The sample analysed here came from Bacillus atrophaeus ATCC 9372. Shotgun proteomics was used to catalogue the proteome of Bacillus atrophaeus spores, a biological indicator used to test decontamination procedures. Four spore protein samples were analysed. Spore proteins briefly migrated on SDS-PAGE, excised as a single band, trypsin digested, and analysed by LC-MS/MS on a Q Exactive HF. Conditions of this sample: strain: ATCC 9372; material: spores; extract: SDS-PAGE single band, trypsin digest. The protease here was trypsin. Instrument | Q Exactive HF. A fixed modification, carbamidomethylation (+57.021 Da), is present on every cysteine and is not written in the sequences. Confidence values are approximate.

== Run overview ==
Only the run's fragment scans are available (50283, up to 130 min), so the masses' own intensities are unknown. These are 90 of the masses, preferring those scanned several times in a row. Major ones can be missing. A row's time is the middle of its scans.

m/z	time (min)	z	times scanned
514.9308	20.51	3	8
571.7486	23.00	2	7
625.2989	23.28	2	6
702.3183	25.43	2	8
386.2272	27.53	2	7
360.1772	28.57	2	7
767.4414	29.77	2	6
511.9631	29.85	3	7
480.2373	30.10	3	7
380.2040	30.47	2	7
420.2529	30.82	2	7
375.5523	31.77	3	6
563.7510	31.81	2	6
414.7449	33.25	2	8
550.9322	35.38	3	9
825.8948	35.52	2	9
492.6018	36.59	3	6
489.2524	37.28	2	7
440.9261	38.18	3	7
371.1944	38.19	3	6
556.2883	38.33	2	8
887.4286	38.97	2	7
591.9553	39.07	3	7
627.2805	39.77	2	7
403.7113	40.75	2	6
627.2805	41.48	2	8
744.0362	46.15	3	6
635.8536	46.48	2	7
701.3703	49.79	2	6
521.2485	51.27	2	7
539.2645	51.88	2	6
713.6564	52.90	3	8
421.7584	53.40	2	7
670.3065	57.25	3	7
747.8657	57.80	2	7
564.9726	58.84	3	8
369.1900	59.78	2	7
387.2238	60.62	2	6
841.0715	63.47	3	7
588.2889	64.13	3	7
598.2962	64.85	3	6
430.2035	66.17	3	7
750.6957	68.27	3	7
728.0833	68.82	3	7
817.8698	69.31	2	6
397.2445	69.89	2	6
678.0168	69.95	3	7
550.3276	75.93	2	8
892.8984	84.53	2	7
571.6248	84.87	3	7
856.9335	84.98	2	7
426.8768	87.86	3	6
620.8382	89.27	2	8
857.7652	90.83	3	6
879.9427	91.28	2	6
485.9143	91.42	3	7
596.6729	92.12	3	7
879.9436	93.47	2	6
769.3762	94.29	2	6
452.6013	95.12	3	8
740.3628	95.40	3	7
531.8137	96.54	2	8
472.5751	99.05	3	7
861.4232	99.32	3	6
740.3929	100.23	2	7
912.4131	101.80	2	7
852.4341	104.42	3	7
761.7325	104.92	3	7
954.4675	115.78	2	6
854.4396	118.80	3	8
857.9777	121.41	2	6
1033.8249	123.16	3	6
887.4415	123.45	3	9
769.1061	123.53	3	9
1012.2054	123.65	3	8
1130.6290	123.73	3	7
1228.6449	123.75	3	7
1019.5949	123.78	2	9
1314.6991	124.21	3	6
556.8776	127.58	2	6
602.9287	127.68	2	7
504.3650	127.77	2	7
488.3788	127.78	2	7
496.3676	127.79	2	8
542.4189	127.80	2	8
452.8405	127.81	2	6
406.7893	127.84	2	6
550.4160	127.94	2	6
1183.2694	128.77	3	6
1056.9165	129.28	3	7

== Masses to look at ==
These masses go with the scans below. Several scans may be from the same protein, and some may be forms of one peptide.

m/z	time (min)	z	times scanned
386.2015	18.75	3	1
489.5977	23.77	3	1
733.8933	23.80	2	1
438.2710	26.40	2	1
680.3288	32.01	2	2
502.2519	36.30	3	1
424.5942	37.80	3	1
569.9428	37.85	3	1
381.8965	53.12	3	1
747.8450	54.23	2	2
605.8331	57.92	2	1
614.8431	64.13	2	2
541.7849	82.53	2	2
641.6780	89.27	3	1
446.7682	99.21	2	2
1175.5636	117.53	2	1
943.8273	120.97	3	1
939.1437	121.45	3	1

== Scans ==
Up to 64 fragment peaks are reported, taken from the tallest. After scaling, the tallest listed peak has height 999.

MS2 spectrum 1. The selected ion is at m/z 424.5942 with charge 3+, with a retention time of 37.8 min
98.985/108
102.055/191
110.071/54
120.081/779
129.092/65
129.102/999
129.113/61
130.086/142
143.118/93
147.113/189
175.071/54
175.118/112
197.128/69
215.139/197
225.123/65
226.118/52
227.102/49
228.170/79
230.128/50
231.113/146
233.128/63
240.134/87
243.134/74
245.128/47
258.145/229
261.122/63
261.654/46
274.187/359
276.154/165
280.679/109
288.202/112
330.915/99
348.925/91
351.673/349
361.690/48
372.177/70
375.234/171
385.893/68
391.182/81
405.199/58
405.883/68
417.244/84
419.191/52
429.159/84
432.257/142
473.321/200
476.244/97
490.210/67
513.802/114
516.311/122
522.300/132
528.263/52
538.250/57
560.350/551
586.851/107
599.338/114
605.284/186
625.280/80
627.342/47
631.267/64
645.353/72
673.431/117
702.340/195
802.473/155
Candidates, best first:
1) VKEIEISGIRK | 99%
Peaks accounted for:
98.985/108 [?]
102.055/191 [imm. E]
110.071/54 [?]
120.081/779 [?]
129.092/65 [?]
129.102/999 [y1-H2O]
129.113/61 [imm. R]
130.086/142 [y1-NH3]
143.118/93 [?]
147.113/189 [y1]
175.071/54 [?]
175.118/112 [?]
197.128/69 [?]
215.139/197 [?]
225.123/65 [?]
226.118/52 [?]
227.102/49 [?]
228.170/79 [b2]
230.128/50 [?]
231.113/146 [?]
233.128/63 [?]
240.134/87 [internal ISG-H2O]
243.134/74 [?]
245.128/47 [?]
258.145/229 [internal ISG]
261.122/63 [?]
261.654/46 [?]
274.187/359 [?]
276.154/165 [?]
280.679/109 [y5^2]
288.202/112 [?]
330.915/99 [?]
348.925/91 [?]
351.673/349 [?]
361.690/48 [?]
372.177/70 [internal EIE]
375.234/171 [?]
385.893/68 [?]
391.182/81 [?]
405.199/58 [?]
405.883/68 [?]
417.244/84 [?]
419.191/52 [?]
429.159/84 [?]
432.257/142 [?]
473.321/200 [y4]
476.244/97 [?]
490.210/67 [?]
513.802/114 [y9-H2O^2]
516.311/122 [?]
522.300/132 [?]
528.263/52 [?]
538.250/57 [?]
560.350/551 [y5]
586.851/107 [y10^2]
599.338/114 [b5]
605.284/186 [?]
625.280/80 [?]
627.342/47 [?]
631.267/64 [?]
645.353/72 [?]
673.431/117 [y6]
702.340/195 [?]
802.473/155 [y7]

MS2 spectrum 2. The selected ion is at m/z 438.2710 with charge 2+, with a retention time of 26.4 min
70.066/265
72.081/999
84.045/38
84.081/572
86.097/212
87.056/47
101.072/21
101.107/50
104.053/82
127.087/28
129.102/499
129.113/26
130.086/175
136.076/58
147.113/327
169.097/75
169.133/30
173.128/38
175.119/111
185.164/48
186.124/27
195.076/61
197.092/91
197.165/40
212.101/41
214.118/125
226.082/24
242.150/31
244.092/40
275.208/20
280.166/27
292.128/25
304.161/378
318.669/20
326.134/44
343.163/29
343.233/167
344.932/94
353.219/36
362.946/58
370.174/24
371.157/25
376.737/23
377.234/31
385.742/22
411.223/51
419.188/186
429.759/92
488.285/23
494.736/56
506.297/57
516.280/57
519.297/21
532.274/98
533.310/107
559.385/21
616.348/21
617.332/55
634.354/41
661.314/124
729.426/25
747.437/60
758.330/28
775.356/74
Candidates, best first:
1) KLQYPVK | 99%
Peaks accounted for:
70.066/265 [imm. P]
72.081/999 [imm. V]
84.045/38 [imm. Q-NH3]
84.081/572 [imm. K-NH3]
86.097/212 [imm. L/I]
87.056/47 [?]
101.072/21 [imm. Q]
101.107/50 [a1]
104.053/82 [?]
127.087/28 [?]
129.102/499 [y1-H2O]
129.113/26 [?]
130.086/175 [y1-NH3]
136.076/58 [imm. Y]
147.113/327 [y1]
169.097/75 [?]
169.133/30 [?]
173.128/38 [?]
175.119/111 [?]
185.164/48 [?]
186.124/27 [?]
195.076/61 [?]
197.092/91 [?]
197.165/40 [?]
212.101/41 [?]
214.118/125 [?]
226.082/24 [?]
242.150/31 [internal LQ]
244.092/40 [?]
275.208/20 [?]
280.166/27 [?]
292.128/25 [internal QY]
304.161/378 [?]
318.669/20 [?]
326.134/44 [?]
343.163/29 [?]
343.233/167 [y3]
344.932/94 [?]
353.219/36 [b3-NH3]
362.946/58 [?]
370.174/24 [?]
371.157/25 [?]
376.737/23 [?]
377.234/31 [?]
385.742/22 [?]
411.223/51 [?]
419.188/186 [?]
429.759/92 [prec-NH3^2]
488.285/23 [y4-H2O]
494.736/56 [?]
506.297/57 [y4]
516.280/57 [b4-NH3]
519.297/21 [?]
532.274/98 [?]
533.310/107 [b4]
559.385/21 [?]
616.348/21 [?]
617.332/55 [y5-NH3]
634.354/41 [y5]
661.314/124 [?]
729.426/25 [b6]
747.437/60 [y6]
758.330/28 [?]
775.356/74 [?]
Further peaks fit a co-eluting peptide: VNELDER [z=2] - y1 = 175.12 | b2 = 214.12 | y2 = 304.16 | b3 = 343.16 | y3 = 419.19 | y4 = 532.27 | y5 = 661.31 | y6 = 775.36

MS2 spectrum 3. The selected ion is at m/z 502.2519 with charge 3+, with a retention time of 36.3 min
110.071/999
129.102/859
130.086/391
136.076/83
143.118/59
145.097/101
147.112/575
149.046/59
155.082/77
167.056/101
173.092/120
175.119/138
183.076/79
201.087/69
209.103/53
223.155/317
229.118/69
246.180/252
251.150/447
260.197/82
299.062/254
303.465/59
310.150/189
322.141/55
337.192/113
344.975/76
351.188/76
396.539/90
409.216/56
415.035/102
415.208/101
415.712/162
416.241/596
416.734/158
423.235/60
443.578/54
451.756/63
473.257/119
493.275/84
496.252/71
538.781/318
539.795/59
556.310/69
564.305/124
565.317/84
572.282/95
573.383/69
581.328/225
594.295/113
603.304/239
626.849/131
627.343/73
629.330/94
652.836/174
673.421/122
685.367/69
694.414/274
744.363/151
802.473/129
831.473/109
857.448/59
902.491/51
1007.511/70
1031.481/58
Candidates, best first:
1) EAVEMLKEERDR | 90%
Peaks accounted for:
110.071/999 [?]
129.102/859 [?]
130.086/391 [?]
136.076/83 [?]
143.118/59 [?]
145.097/101 [?]
147.112/575 [?]
149.046/59 [?]
155.082/77 [?]
167.056/101 [?]
173.092/120 [a2]
175.119/138 [y1]
183.076/79 [b2-H2O]
201.087/69 [b2]
209.103/53 [?]
223.155/317 [?]
229.118/69 [?]
246.180/252 [?]
251.150/447 [?]
260.197/82 [?]
299.062/254 [?]
303.465/59 [?]
310.150/189 [?]
322.141/55 [?]
337.192/113 [?]
344.975/76 [?]
351.188/76 [?]
396.539/90 [?]
409.216/56 [?]
415.035/102 [?]
415.208/101 [?]
415.712/162 [?]
416.241/596 [?]
416.734/158 [?]
423.235/60 [?]
443.578/54 [?]
451.756/63 [?]
473.257/119 [y7^2]
493.275/84 [?]
496.252/71 [prec-H2O^3]
538.781/318 [y8^2]
539.795/59 [?]
556.310/69 [?]
564.305/124 [?]
565.317/84 [?]
572.282/95 [?]
573.383/69 [?]
581.328/225 [?]
594.295/113 [y9-H2O^2]
603.304/239 [y9^2]
626.849/131 [?]
627.343/73 [?]
629.330/94 [?]
652.836/174 [y10^2]
673.421/122 [?]
685.367/69 [?]
694.414/274 [?]
744.363/151 [?]
802.473/129 [?]
831.473/109 [?]
857.448/59 [?]
902.491/51 [?]
1007.511/70 [?]
1031.481/58 [?]
Further peaks fit a co-eluting peptide: TAHLTGYIK [z=2] - y1 = 147.11 | y2 = 260.20 | b3 = 310.15 | b4 = 423.24 | y5 = 581.33 | y6 = 694.41 | y7 = 831.47 | b8 = 857.45

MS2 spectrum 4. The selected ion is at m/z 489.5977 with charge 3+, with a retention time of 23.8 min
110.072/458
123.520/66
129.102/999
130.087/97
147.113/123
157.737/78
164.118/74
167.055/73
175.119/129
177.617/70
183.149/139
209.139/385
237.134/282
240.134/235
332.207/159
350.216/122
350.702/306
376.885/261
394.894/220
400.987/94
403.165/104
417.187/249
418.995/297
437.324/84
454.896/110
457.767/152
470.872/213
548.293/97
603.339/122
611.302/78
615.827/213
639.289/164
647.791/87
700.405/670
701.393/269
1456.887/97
Candidates, best first:
1) HVLCEKPLASNAK | 99%
Peaks accounted for:
110.072/458 [imm. H]
123.520/66 [?]
129.102/999 [y1-H2O]
130.087/97 [y1-NH3]
147.113/123 [y1]
157.737/78 [?]
164.118/74 [?]
167.055/73 [?]
175.119/129 [?]
177.617/70 [?]
183.149/139 [?]
209.139/385 [a2]
237.134/282 [b2]
240.134/235 [?]
332.207/159 [b3-H2O]
350.216/122 [b3]
350.702/306 [y7^2]
376.885/261 [?]
394.894/220 [?]
400.987/94 [?]
403.165/104 [internal LCE]
417.187/249 [?]
418.995/297 [?]
437.324/84 [?]
454.896/110 [?]
457.767/152 [?]
470.872/213 [?]
548.293/97 [?]
603.339/122 [y6]
611.302/78 [?]
615.827/213 [y11^2]
639.289/164 [b5]
647.791/87 [?]
700.405/670 [y7]
701.393/269 [?]
1456.887/97 [?]

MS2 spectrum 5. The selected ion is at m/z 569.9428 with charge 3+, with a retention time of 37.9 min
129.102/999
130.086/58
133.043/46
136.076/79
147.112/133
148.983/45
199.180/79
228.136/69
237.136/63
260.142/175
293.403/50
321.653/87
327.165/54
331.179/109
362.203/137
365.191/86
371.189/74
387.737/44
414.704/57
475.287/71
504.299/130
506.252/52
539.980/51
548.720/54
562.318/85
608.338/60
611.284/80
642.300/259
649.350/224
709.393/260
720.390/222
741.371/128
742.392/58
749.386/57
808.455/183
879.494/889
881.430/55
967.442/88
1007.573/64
Candidates, best first:
1) VHQYNVSCASSISQK | 99%
Peaks accounted for:
129.102/999 [y1-H2O]
130.086/58 [y1-NH3]
133.043/46 [imm. C(cam)]
136.076/79 [imm. Y]
147.112/133 [y1]
148.983/45 [?]
199.180/79 [?]
228.136/69 [?]
237.136/63 [b2]
260.142/175 [?]
293.403/50 [?]
321.653/87 [b5^2]
327.165/54 [?]
331.179/109 [?]
362.203/137 [y3]
365.191/86 [b3]
371.189/74 [b6^2]
387.737/44 [?]
414.704/57 [b7^2]
475.287/71 [y4]
504.299/130 [?]
506.252/52 [?]
539.980/51 [?]
548.720/54 [?]
562.318/85 [y5]
608.338/60 [?]
611.284/80 [?]
642.300/259 [b5]
649.350/224 [y6]
709.393/260 [?]
720.390/222 [y7]
741.371/128 [b6]
742.392/58 [?]
749.386/57 [?]
808.455/183 [?]
879.494/889 [?]
881.430/55 [?]
967.442/88 [y9]
1007.573/64 [?]

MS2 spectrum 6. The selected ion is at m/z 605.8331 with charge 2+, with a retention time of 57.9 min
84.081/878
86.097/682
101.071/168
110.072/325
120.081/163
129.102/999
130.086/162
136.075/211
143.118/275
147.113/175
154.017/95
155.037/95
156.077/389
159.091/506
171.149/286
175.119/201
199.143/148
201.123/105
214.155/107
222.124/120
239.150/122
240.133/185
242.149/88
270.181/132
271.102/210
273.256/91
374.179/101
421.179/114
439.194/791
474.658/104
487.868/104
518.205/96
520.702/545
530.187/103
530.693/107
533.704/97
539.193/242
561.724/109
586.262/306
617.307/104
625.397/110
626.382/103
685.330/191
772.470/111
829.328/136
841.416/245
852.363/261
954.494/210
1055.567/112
Candidates, best first:
1) KQIGVVFPADH | 99%
Peaks accounted for:
84.081/878 [imm. K-NH3]
86.097/682 [imm. L/I]
101.071/168 [imm. Q]
110.072/325 [imm. H]
120.081/163 [imm. F]
129.102/999 [?]
130.086/162 [?]
136.075/211 [?]
143.118/275 [?]
147.113/175 [?]
154.017/95 [?]
155.037/95 [?]
156.077/389 [y1]
159.091/506 [?]
171.149/286 [?]
175.119/201 [?]
199.143/148 [?]
201.123/105 [?]
214.155/107 [?]
222.124/120 [?]
239.150/122 [b2-H2O]
240.133/185 [b2-NH3]
242.149/88 [?]
270.181/132 [internal IGV]
271.102/210 [y2]
273.256/91 [?]
374.179/101 [?]
421.179/114 [y4-H2O]
439.194/791 [y4]
474.658/104 [?]
487.868/104 [?]
518.205/96 [?]
520.702/545 [?]
530.187/103 [?]
530.693/107 [?]
533.704/97 [?]
539.193/242 [?]
561.724/109 [?]
586.262/306 [y5]
617.307/104 [?]
625.397/110 [b6]
626.382/103 [?]
685.330/191 [y6]
772.470/111 [b7]
829.328/136 [?]
841.416/245 [y8]
852.363/261 [?]
954.494/210 [y9]
1055.567/112 [?]

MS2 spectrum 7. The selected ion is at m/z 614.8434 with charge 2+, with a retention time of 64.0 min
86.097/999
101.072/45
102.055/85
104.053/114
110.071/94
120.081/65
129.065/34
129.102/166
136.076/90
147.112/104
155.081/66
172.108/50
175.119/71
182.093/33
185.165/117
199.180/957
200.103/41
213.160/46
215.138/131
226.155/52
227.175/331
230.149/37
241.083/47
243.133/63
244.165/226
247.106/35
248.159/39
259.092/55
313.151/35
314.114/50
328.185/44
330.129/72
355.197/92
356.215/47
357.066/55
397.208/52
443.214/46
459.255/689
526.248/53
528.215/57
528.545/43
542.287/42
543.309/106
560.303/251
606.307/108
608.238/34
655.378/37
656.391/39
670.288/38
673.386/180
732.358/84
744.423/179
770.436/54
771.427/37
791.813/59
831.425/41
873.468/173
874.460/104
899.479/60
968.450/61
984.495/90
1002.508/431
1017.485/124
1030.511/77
Candidates, best first:
1) LIEEALTPNTK | 99%
Peaks accounted for:
86.097/999 [imm. L/I]
101.072/45 [?]
102.055/85 [imm. E]
104.053/114 [?]
110.071/94 [?]
120.081/65 [?]
129.065/34 [?]
129.102/166 [y1-H2O]
136.076/90 [?]
147.112/104 [y1]
155.081/66 [?]
172.108/50 [?]
175.119/71 [?]
182.093/33 [?]
185.165/117 [?]
199.180/957 [a2]
200.103/41 [?]
213.160/46 [?]
215.138/131 [internal LT]
226.155/52 [?]
227.175/331 [b2]
230.149/37 [y2-H2O]
241.083/47 [internal EE-H2O]
243.133/63 [internal IE]
244.165/226 [?]
247.106/35 [?]
248.159/39 [y2]
259.092/55 [internal EE]
313.151/35 [internal TPN]
314.114/50 [?]
328.185/44 [?]
330.129/72 [internal EEA]
355.197/92 [?]
356.215/47 [b3]
357.066/55 [?]
397.208/52 [?]
443.214/46 [internal IEEA]
459.255/689 [y4]
526.248/53 [?]
528.215/57 [?]
528.545/43 [?]
542.287/42 [y5-H2O]
543.309/106 [?]
560.303/251 [y5]
606.307/108 [?]
608.238/34 [?]
655.378/37 [y6-H2O]
656.391/39 [?]
670.288/38 [?]
673.386/180 [y6]
732.358/84 [?]
744.423/179 [y7]
770.436/54 [?]
771.427/37 [?]
791.813/59 [?]
831.425/41 [?]
873.468/173 [y8]
874.460/104 [?]
899.479/60 [?]
968.450/61 [?]
984.495/90 [y9-H2O]
1002.508/431 [y9]
1017.485/124 [?]
1030.511/77 [?]

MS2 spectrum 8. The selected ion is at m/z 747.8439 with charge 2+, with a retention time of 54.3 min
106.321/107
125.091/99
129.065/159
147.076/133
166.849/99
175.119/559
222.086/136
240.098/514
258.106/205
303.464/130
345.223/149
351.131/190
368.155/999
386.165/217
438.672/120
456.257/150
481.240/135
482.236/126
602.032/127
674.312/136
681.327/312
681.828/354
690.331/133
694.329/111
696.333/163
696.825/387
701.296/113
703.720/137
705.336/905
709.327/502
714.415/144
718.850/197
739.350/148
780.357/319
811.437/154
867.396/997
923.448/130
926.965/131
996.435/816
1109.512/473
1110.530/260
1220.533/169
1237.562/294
Candidates, best first:
1) EQQLESAGNTFDR | 99%
Peaks accounted for:
106.321/107 [?]
125.091/99 [?]
129.065/159 [internal AG]
147.076/133 [?]
166.849/99 [?]
175.119/559 [y1]
222.086/136 [?]
240.098/514 [b2-H2O]
258.106/205 [b2]
303.464/130 [?]
345.223/149 [?]
351.131/190 [?]
368.155/999 [b3-H2O]
386.165/217 [b3]
438.672/120 [?]
456.257/150 [?]
481.240/135 [b4-H2O]
482.236/126 [?]
602.032/127 [?]
674.312/136 [y12-H2O^2]
681.327/312 [?]
681.828/354 [?]
690.331/133 [?]
694.329/111 [?]
696.333/163 [?]
696.825/387 [?]
701.296/113 [?]
703.720/137 [?]
705.336/905 [?]
709.327/502 [y6]
714.415/144 [?]
718.850/197 [?]
739.350/148 [?]
780.357/319 [y7]
811.437/154 [?]
867.396/997 [y8]
923.448/130 [?]
926.965/131 [?]
996.435/816 [y9]
1109.512/473 [y10]
1110.530/260 [?]
1220.533/169 [y11-NH3]
1237.562/294 [y11]

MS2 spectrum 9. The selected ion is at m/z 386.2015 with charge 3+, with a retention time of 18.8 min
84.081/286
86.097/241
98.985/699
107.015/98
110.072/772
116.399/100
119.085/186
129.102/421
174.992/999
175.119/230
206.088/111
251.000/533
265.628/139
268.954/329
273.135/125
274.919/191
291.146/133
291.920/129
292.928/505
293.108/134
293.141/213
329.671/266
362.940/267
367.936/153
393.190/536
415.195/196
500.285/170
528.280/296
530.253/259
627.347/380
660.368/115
Candidates, best first:
1) EREIVHSMR | 99%
Peaks accounted for:
84.081/286 [?]
86.097/241 [imm. L/I]
98.985/699 [?]
107.015/98 [?]
110.072/772 [imm. H]
116.399/100 [?]
119.085/186 [?]
129.102/421 [?]
174.992/999 [?]
175.119/230 [y1]
206.088/111 [?]
251.000/533 [?]
265.628/139 [y4^2]
268.954/329 [?]
273.135/125 [?]
274.919/191 [?]
291.146/133 [?]
291.920/129 [?]
292.928/505 [?]
293.108/134 [?]
293.141/213 [?]
329.671/266 [?]
362.940/267 [?]
367.936/153 [?]
393.190/536 [y3]
415.195/196 [b3]
500.285/170 [a4]
528.280/296 [b4]
530.253/259 [y4]
627.347/380 [b5]
660.368/115 [?]

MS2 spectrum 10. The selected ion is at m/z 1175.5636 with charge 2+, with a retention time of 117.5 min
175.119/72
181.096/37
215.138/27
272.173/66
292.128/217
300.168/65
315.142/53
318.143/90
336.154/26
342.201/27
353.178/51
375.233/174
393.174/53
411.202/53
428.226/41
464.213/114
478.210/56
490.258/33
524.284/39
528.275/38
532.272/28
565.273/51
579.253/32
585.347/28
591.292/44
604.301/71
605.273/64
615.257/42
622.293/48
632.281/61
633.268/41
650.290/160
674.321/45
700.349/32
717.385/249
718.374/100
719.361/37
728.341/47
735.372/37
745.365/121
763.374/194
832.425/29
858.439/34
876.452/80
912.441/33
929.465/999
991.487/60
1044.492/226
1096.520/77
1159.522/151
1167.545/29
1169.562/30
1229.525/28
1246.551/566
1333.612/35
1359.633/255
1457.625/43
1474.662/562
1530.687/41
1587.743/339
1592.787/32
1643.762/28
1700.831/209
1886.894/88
Candidates, best first:
1) ATYQWLIDISDDPDLNDSLR | 99%
Peaks accounted for:
175.119/72 [y1]
181.096/37 [?]
215.138/27 [?]
272.173/66 [internal WL-CO]
292.128/217 [internal YQ]
300.168/65 [internal WL]
315.142/53 [internal QW]
318.143/90 [b3-H2O]
336.154/26 [b3]
342.201/27 [internal LID]
353.178/51 [?]
375.233/174 [y3]
393.174/53 [internal TYQ]
411.202/53 [?]
428.226/41 [internal QWL]
464.213/114 [b4]
478.210/56 [internal YQW]
490.258/33 [y4]
524.284/39 [?]
528.275/38 [?]
532.272/28 [?]
565.273/51 [?]
579.253/32 [internal TYQW]
585.347/28 [?]
591.292/44 [internal YQWL]
604.301/71 [y5]
605.273/64 [?]
615.257/42 [?]
622.293/48 [a5]
632.281/61 [b5-H2O]
633.268/41 [b5-NH3]
650.290/160 [b5]
674.321/45 [?]
700.349/32 [?]
717.385/249 [y6]
718.374/100 [?]
719.361/37 [?]
728.341/47 [?]
735.372/37 [?]
745.365/121 [b6-H2O]
763.374/194 [b6]
832.425/29 [?]
858.439/34 [b7-H2O]
876.452/80 [b7]
912.441/33 [y8-NH3]
929.465/999 [y8]
991.487/60 [b8]
1044.492/226 [y9]
1096.520/77 [?]
1159.522/151 [y10]
1167.545/29 [?]
1169.562/30 [?]
1229.525/28 [y11-NH3]
1246.551/566 [y11]
1333.612/35 [?]
1359.633/255 [y12]
1457.625/43 [y13-NH3]
1474.662/562 [y13]
1530.687/41 [?]
1587.743/339 [y14]
1592.787/32 [?]
1643.762/28 [?]
1700.831/209 [y15]
1886.894/88 [y16]

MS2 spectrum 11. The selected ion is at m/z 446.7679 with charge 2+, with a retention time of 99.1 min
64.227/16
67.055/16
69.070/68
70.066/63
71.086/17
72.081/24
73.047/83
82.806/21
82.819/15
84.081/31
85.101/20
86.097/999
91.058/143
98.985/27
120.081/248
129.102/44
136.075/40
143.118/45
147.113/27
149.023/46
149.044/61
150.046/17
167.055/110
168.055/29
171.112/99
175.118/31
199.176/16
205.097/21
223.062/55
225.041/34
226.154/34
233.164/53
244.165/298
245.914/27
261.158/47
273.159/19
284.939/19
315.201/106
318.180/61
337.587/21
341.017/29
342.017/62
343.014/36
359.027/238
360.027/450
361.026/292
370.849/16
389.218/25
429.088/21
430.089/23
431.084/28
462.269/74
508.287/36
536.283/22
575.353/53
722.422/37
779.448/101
Candidates, best first:
1) IGFLFAPK | 99%
Peaks accounted for:
64.227/16 [?]
67.055/16 [?]
69.070/68 [?]
70.066/63 [imm. P]
71.086/17 [?]
72.081/24 [?]
73.047/83 [?]
82.806/21 [?]
82.819/15 [?]
84.081/31 [imm. K-NH3]
85.101/20 [?]
86.097/999 [imm. L/I]
91.058/143 [?]
98.985/27 [?]
120.081/248 [imm. F]
129.102/44 [y1-H2O]
136.075/40 [?]
143.118/45 [a2]
147.113/27 [y1]
149.023/46 [?]
149.044/61 [?]
150.046/17 [?]
167.055/110 [?]
168.055/29 [?]
171.112/99 [b2]
175.118/31 [?]
199.176/16 [?]
205.097/21 [internal GF]
223.062/55 [?]
225.041/34 [?]
226.154/34 [y2-H2O]
233.164/53 [internal FL-CO]
244.165/298 [y2]
245.914/27 [?]
261.158/47 [internal FL]
273.159/19 [?]
284.939/19 [?]
315.201/106 [y3]
318.180/61 [b3]
337.587/21 [?]
341.017/29 [?]
342.017/62 [?]
343.014/36 [?]
359.027/238 [?]
360.027/450 [?]
361.026/292 [?]
370.849/16 [?]
389.218/25 [?]
429.088/21 [?]
430.089/23 [?]
431.084/28 [?]
462.269/74 [y4]
508.287/36 [?]
536.283/22 [?]
575.353/53 [y5]
722.422/37 [y6]
779.448/101 [y7]

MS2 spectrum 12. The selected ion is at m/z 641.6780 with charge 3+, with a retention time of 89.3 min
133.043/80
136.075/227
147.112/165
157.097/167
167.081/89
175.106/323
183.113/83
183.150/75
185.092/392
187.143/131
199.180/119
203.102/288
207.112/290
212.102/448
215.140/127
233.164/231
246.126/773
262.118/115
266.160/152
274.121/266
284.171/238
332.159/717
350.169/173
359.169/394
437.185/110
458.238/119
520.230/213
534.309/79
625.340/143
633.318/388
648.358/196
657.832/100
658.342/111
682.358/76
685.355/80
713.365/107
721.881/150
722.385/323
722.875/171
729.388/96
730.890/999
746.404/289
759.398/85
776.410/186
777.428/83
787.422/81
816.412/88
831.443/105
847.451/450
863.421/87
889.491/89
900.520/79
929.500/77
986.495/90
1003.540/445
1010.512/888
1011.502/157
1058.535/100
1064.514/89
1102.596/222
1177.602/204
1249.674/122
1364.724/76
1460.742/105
Candidates, best first:
1) TTFLPNFVNIQNHIHK | 99%
Peaks accounted for:
133.043/80 [?]
136.075/227 [?]
147.112/165 [y1]
157.097/167 [?]
167.081/89 [?]
175.106/323 [a2]
183.113/83 [?]
183.150/75 [?]
185.092/392 [b2-H2O]
187.143/131 [?]
199.180/119 [?]
203.102/288 [b2]
207.112/290 [?]
212.102/448 [?]
215.140/127 [?]
233.164/231 [?]
246.126/773 [?]
262.118/115 [?]
266.160/152 [y2-H2O]
274.121/266 [?]
284.171/238 [y2]
332.159/717 [b3-H2O]
350.169/173 [b3]
359.169/394 [internal PNF]
437.185/110 [?]
458.238/119 [internal PNFV]
520.230/213 [?]
534.309/79 [y4]
625.340/143 [y10^2]
633.318/388 [?]
648.358/196 [y5]
657.832/100 [?]
658.342/111 [?]
682.358/76 [y11^2]
685.355/80 [?]
713.365/107 [?]
721.881/150 [?]
722.385/323 [y12-NH3^2]
722.875/171 [?]
729.388/96 [?]
730.890/999 [y12^2]
746.404/289 [?]
759.398/85 [y6-NH3]
776.410/186 [y6]
777.428/83 [?]
787.422/81 [y13^2]
816.412/88 [?]
831.443/105 [?]
847.451/450 [?]
863.421/87 [?]
889.491/89 [y7]
900.520/79 [?]
929.500/77 [?]
986.495/90 [y8-NH3]
1003.540/445 [y8]
1010.512/888 [?]
1011.502/157 [?]
1058.535/100 [?]
1064.514/89 [?]
1102.596/222 [y9]
1177.602/204 [?]
1249.674/122 [y10]
1364.724/76 [?]
1460.742/105 [y12]
Further peaks fit a co-eluting peptide: CLYTILESER [z=2] - b2 = 274.12 | b3 = 437.19 | y4 = 520.23 | y5 = 633.32 | y6 = 746.40 | y7 = 847.45 | y8 = 1010.51

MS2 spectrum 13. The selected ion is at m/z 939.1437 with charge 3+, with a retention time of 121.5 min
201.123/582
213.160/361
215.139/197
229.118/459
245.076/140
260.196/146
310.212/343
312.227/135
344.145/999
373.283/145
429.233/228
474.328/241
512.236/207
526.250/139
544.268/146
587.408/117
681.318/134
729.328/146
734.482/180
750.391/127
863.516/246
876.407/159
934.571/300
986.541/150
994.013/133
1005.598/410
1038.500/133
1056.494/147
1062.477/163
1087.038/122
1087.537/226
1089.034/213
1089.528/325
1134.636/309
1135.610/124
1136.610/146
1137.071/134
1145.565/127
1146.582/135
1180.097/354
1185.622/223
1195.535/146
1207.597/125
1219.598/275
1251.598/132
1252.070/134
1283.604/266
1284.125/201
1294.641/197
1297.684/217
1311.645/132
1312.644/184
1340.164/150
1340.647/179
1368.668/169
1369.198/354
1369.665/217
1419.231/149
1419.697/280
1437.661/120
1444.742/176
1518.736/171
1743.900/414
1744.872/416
Candidates, best first:
1) VEDISVADDKPAMFYEAAEFITLIK | 99%
Peaks accounted for:
201.123/582 [a2]
213.160/361 [?]
215.139/197 [internal IT]
229.118/459 [b2]
245.076/140 [internal ED]
260.196/146 [y2]
310.212/343 [?]
312.227/135 [?]
344.145/999 [b3]
373.283/145 [y3]
429.233/228 [?]
474.328/241 [y4]
512.236/207 [?]
526.250/139 [b5-H2O]
544.268/146 [b5]
587.408/117 [y5]
681.318/134 [?]
729.328/146 [?]
734.482/180 [y6]
750.391/127 [?]
863.516/246 [y7]
876.407/159 [?]
934.571/300 [y8]
986.541/150 [?]
994.013/133 [y17^2]
1005.598/410 [y9]
1038.500/133 [?]
1056.494/147 [?]
1062.477/163 [?]
1087.038/122 [y19^2]
1087.537/226 [y19^2+i]
1089.034/213 [?]
1089.528/325 [?]
1134.636/309 [y10]
1135.610/124 [?]
1136.610/146 [?]
1137.071/134 [?]
1145.565/127 [?]
1146.582/135 [?]
1180.097/354 [y21^2]
1185.622/223 [?]
1195.535/146 [?]
1207.597/125 [?]
1219.598/275 [?]
1251.598/132 [?]
1252.070/134 [?]
1283.604/266 [?]
1284.125/201 [?]
1294.641/197 [?]
1297.684/217 [y11]
1311.645/132 [?]
1312.644/184 [?]
1340.164/150 [?]
1340.647/179 [?]
1368.668/169 [?]
1369.198/354 [?]
1369.665/217 [?]
1419.231/149 [?]
1419.697/280 [?]
1437.661/120 [?]
1444.742/176 [?]
1518.736/171 [b14]
1743.900/414 [y15]
1744.872/416 [?]

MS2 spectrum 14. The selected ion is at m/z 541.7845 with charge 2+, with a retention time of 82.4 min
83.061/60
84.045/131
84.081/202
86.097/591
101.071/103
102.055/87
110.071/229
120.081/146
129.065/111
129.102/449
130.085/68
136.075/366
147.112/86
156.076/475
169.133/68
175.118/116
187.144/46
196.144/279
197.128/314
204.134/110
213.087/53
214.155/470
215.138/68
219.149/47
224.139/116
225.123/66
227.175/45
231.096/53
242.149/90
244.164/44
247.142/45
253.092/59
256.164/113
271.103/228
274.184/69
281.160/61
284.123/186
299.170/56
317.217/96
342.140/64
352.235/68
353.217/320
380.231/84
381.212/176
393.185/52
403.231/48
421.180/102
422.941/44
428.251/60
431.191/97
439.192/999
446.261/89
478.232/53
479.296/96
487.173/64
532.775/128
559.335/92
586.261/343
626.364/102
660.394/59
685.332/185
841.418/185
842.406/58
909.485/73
Compared with scan 6, this peptide measures about 128.10 Da lighter. The peaks in common include scan 6's y1, y2, y4, y5, y6 and y8.
Candidates, best first:
1) QIGVVFPADH | 99%
Peaks accounted for:
83.061/60 [?]
84.045/131 [imm. Q-NH3]
84.081/202 [?]
86.097/591 [imm. L/I]
101.071/103 [a1]
102.055/87 [?]
110.071/229 [imm. H]
120.081/146 [imm. F]
129.065/111 [?]
129.102/449 [?]
130.085/68 [?]
136.075/366 [?]
147.112/86 [?]
156.076/475 [y1]
169.133/68 [?]
175.118/116 [?]
187.144/46 [?]
196.144/279 [?]
197.128/314 [?]
204.134/110 [?]
213.087/53 [?]
214.155/470 [a2]
215.138/68 [?]
219.149/47 [internal VF-CO]
224.139/116 [b2-H2O]
225.123/66 [b2-NH3]
227.175/45 [?]
231.096/53 [?]
242.149/90 [b2]
244.164/44 [?]
247.142/45 [internal VF]
253.092/59 [y2-H2O]
256.164/113 [internal GVV]
271.103/228 [y2]
274.184/69 [?]
281.160/61 [b3-H2O]
284.123/186 [internal PAD]
299.170/56 [b3]
317.217/96 [?]
342.140/64 [y3]
352.235/68 [?]
353.217/320 [?]
380.231/84 [b4-H2O]
381.212/176 [b4-NH3]
393.185/52 [?]
403.231/48 [internal GVVF]
421.180/102 [y4-H2O]
422.941/44 [?]
428.251/60 [?]
431.191/97 [internal FPAD]
439.192/999 [y4]
446.261/89 [?]
478.232/53 [?]
479.296/96 [b5-H2O]
487.173/64 [?]
532.775/128 [prec-H2O^2]
559.335/92 [?]
586.261/343 [y5]
626.364/102 [b6-H2O]
660.394/59 [?]
685.332/185 [y6]
841.418/185 [y8]
842.406/58 [?]
909.485/73 [b9-H2O]

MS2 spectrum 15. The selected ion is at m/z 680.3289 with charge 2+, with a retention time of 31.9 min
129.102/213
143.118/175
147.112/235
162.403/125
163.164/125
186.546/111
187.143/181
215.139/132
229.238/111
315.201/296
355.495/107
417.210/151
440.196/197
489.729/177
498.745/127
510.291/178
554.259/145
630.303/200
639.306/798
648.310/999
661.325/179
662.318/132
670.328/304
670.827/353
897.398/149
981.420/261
Candidates, best first: unassigned

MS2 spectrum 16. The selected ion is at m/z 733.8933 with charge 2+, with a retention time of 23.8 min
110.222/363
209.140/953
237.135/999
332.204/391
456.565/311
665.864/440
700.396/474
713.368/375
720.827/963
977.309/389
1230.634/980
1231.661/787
Candidates, best first:
1) HVLCEKPLASNAK | 60%
Peaks accounted for:
110.222/363 [?]
209.140/953 [a2]
237.135/999 [b2]
332.204/391 [b3-H2O]
456.565/311 [?]
665.864/440 [?]
700.396/474 [y7]
713.368/375 [?]
720.827/963 [?]
977.309/389 [?]
1230.634/980 [y11]
1231.661/787 [?]

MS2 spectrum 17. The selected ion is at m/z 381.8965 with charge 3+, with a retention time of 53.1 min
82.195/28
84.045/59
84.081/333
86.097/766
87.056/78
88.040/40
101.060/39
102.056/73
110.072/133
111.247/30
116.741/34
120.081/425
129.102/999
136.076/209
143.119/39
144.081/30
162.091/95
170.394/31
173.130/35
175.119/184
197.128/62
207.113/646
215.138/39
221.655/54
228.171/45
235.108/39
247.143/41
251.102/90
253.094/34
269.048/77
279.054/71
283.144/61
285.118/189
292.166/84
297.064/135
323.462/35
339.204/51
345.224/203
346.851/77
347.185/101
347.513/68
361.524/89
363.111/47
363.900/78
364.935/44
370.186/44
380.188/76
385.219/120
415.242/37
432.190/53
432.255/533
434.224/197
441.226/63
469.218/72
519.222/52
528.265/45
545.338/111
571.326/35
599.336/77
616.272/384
Compared with scan 1, this peptide measures about 128.09 Da lighter. The peaks in common include that scan's b2 and b5. Moved by the same mass: that scan's y4 to 345.22 (y3 here), y5 to 432.26 (y4 here), y6 to 545.34 (y5 here).
Candidates, best first:
1) VKEIEISGIR | 99%
Peaks accounted for:
82.195/28 [?]
84.045/59 [imm. E-H2O]
84.081/333 [imm. K-NH3]
86.097/766 [imm. L/I]
87.056/78 [?]
88.040/40 [?]
101.060/39 [?]
102.056/73 [imm. E]
110.072/133 [?]
111.247/30 [?]
116.741/34 [?]
120.081/425 [?]
129.102/999 [?]
136.076/209 [?]
143.119/39 [?]
144.081/30 [?]
162.091/95 [?]
170.394/31 [?]
173.130/35 [?]
175.119/184 [y1]
197.128/62 [?]
207.113/646 [?]
215.138/39 [?]
221.655/54 [?]
228.171/45 [b2]
235.108/39 [?]
247.143/41 [?]
251.102/90 [?]
253.094/34 [?]
269.048/77 [?]
279.054/71 [?]
283.144/61 [?]
285.118/189 [?]
292.166/84 [?]
297.064/135 [?]
323.462/35 [?]
339.204/51 [b3-H2O]
345.224/203 [y3]
346.851/77 [?]
347.185/101 [?]
347.513/68 [?]
361.524/89 [?]
363.111/47 [?]
363.900/78 [?]
364.935/44 [?]
370.186/44 [?]
380.188/76 [?]
385.219/120 [?]
415.242/37 [?]
432.190/53 [?]
432.255/533 [y4]
434.224/197 [?]
441.226/63 [?]
469.218/72 [?]
519.222/52 [?]
528.265/45 [?]
545.338/111 [y5]
571.326/35 [?]
599.336/77 [b5]
616.272/384 [?]

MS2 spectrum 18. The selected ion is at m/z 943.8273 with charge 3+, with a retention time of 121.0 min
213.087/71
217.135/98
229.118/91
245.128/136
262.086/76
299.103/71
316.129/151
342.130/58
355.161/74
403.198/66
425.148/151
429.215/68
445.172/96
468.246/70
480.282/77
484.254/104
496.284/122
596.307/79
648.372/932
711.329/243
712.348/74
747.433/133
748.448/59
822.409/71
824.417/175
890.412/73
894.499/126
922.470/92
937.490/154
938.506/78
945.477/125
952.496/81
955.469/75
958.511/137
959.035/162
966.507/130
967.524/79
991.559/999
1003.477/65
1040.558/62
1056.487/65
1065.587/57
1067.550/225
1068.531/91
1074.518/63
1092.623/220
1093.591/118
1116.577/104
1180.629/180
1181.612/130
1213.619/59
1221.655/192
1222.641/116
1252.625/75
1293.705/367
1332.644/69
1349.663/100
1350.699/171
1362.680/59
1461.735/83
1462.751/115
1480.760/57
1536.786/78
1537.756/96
Candidates, best first:
1) DLKPGAEIQDIIWEETPFVPAFSVK | 99%
Peaks accounted for:
213.087/71 [?]
217.135/98 [internal PF-CO]
229.118/91 [b2]
245.128/136 [internal PF]
262.086/76 [?]
299.103/71 [?]
316.129/151 [internal WE]
342.130/58 [?]
355.161/74 [internal PGAE]
403.198/66 [internal PAFS]
425.148/151 [?]
429.215/68 [internal IWE]
445.172/96 [internal WEE]
468.246/70 [b9-NH3^2]
480.282/77 [y4]
484.254/104 [?]
496.284/122 [y9^2]
596.307/79 [internal PGAEIQ]
648.372/932 [y6]
711.329/243 [?]
712.348/74 [?]
747.433/133 [y7]
748.448/59 [?]
822.409/71 [?]
824.417/175 [?]
890.412/73 [?]
894.499/126 [y8]
922.470/92 [?]
937.490/154 [?]
938.506/78 [?]
945.477/125 [?]
952.496/81 [b9]
955.469/75 [?]
958.511/137 [?]
959.035/162 [?]
966.507/130 [?]
967.524/79 [?]
991.559/999 [y9]
1003.477/65 [?]
1040.558/62 [?]
1056.487/65 [?]
1065.587/57 [?]
1067.550/225 [b10]
1068.531/91 [?]
1074.518/63 [?]
1092.623/220 [y10]
1093.591/118 [?]
1116.577/104 [?]
1180.629/180 [b11]
1181.612/130 [?]
1213.619/59 [?]
1221.655/192 [y11]
1222.641/116 [?]
1252.625/75 [?]
1293.705/367 [b12]
1332.644/69 [?]
1349.663/100 [?]
1350.699/171 [y12]
1362.680/59 [?]
1461.735/83 [?]
1462.751/115 [b13-NH3]
1480.760/57 [?]
1536.786/78 [y13]
1537.756/96 [?]

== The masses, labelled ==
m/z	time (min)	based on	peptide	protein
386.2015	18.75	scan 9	EREIVHSMR	Component of the inner spore coat (A0ABM5LTI7)
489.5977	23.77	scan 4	HVLCEKPLASNAK	Enzyme involved in biofilm formation (A0ABM5M0D0)
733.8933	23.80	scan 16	HVLCEKPLASNAK (uncertain)	Enzyme involved in biofilm formation (A0ABM5M0D0), if the peptide is right
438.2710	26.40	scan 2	KLQYPVK	Component of the inner spore coat (A0ABM5LTI7)
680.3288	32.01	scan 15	unlabelled	-
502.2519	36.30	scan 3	EAVEMLKEERDR	Component of the inner spore coat (A0ABM5LTI7)
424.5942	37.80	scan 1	VKEIEISGIRK	Aminotransferase (A0ABM5LVV6)
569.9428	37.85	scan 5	VHQYNVSCASSISQK	Aminotransferase (A0ABM5LVV6)
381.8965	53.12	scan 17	VKEIEISGIR	Aminotransferase (A0ABM5LVV6)
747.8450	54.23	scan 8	EQQLESAGNTFDR	Enzyme involved in biofilm formation (A0ABM5M0D0)
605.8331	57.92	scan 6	KQIGVVFPADH	Enzyme involved in biofilm formation (A0ABM5M0D0)
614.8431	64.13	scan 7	LIEEALTPNTK	Aminotransferase (A0ABM5LVV6)
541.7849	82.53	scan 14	QIGVVFPADH	Enzyme involved in biofilm formation (A0ABM5M0D0)
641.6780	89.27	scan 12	TTFLPNFVNIQNHIHK	Enzyme involved in biofilm formation (A0ABM5M0D0)
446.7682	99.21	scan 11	IGFLFAPK	Aminotransferase (A0ABM5LVV6)
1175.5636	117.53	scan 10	ATYQWLIDISDDPDLNDSLR	Component of the inner spore coat (A0ABM5LTI7)
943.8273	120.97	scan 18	DLKPGAEIQDIIWEETPFVPAFSVK	Lipoprotein (A0ABN3ZA50)
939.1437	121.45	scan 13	VEDISVADDKPAMFYEAAEFITLIK	Enzyme involved in biofilm formation (A0ABM5M0D0)

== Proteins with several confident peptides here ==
- Scans 1, 5, 7, 11 and 17: 5 peptides of Aminotransferase (BATR1942_04765, A0ABM5LVV6). These scans cover residues 9-19, 153-163, 240-247 and 256-270 of its 389 residues.
- Scans 2, 3, 9 and 10: 4 peptides of Component of the inner spore coat (BATR1942_01040, A0ABM5LTI7). These scans cover residues 7-13, 140-159, 163-171 and 174-185 of its 189 residues.
- Scans 4, 6, 8, 12, 13 and 14: 6 peptides of Enzyme involved in biofilm formation (BATR1942_13405, A0ABM5M0D0). These scans cover residues 89-101, 123-138, 267-304 and 317-327 of its 327 residues. Scan 16 may belong here too.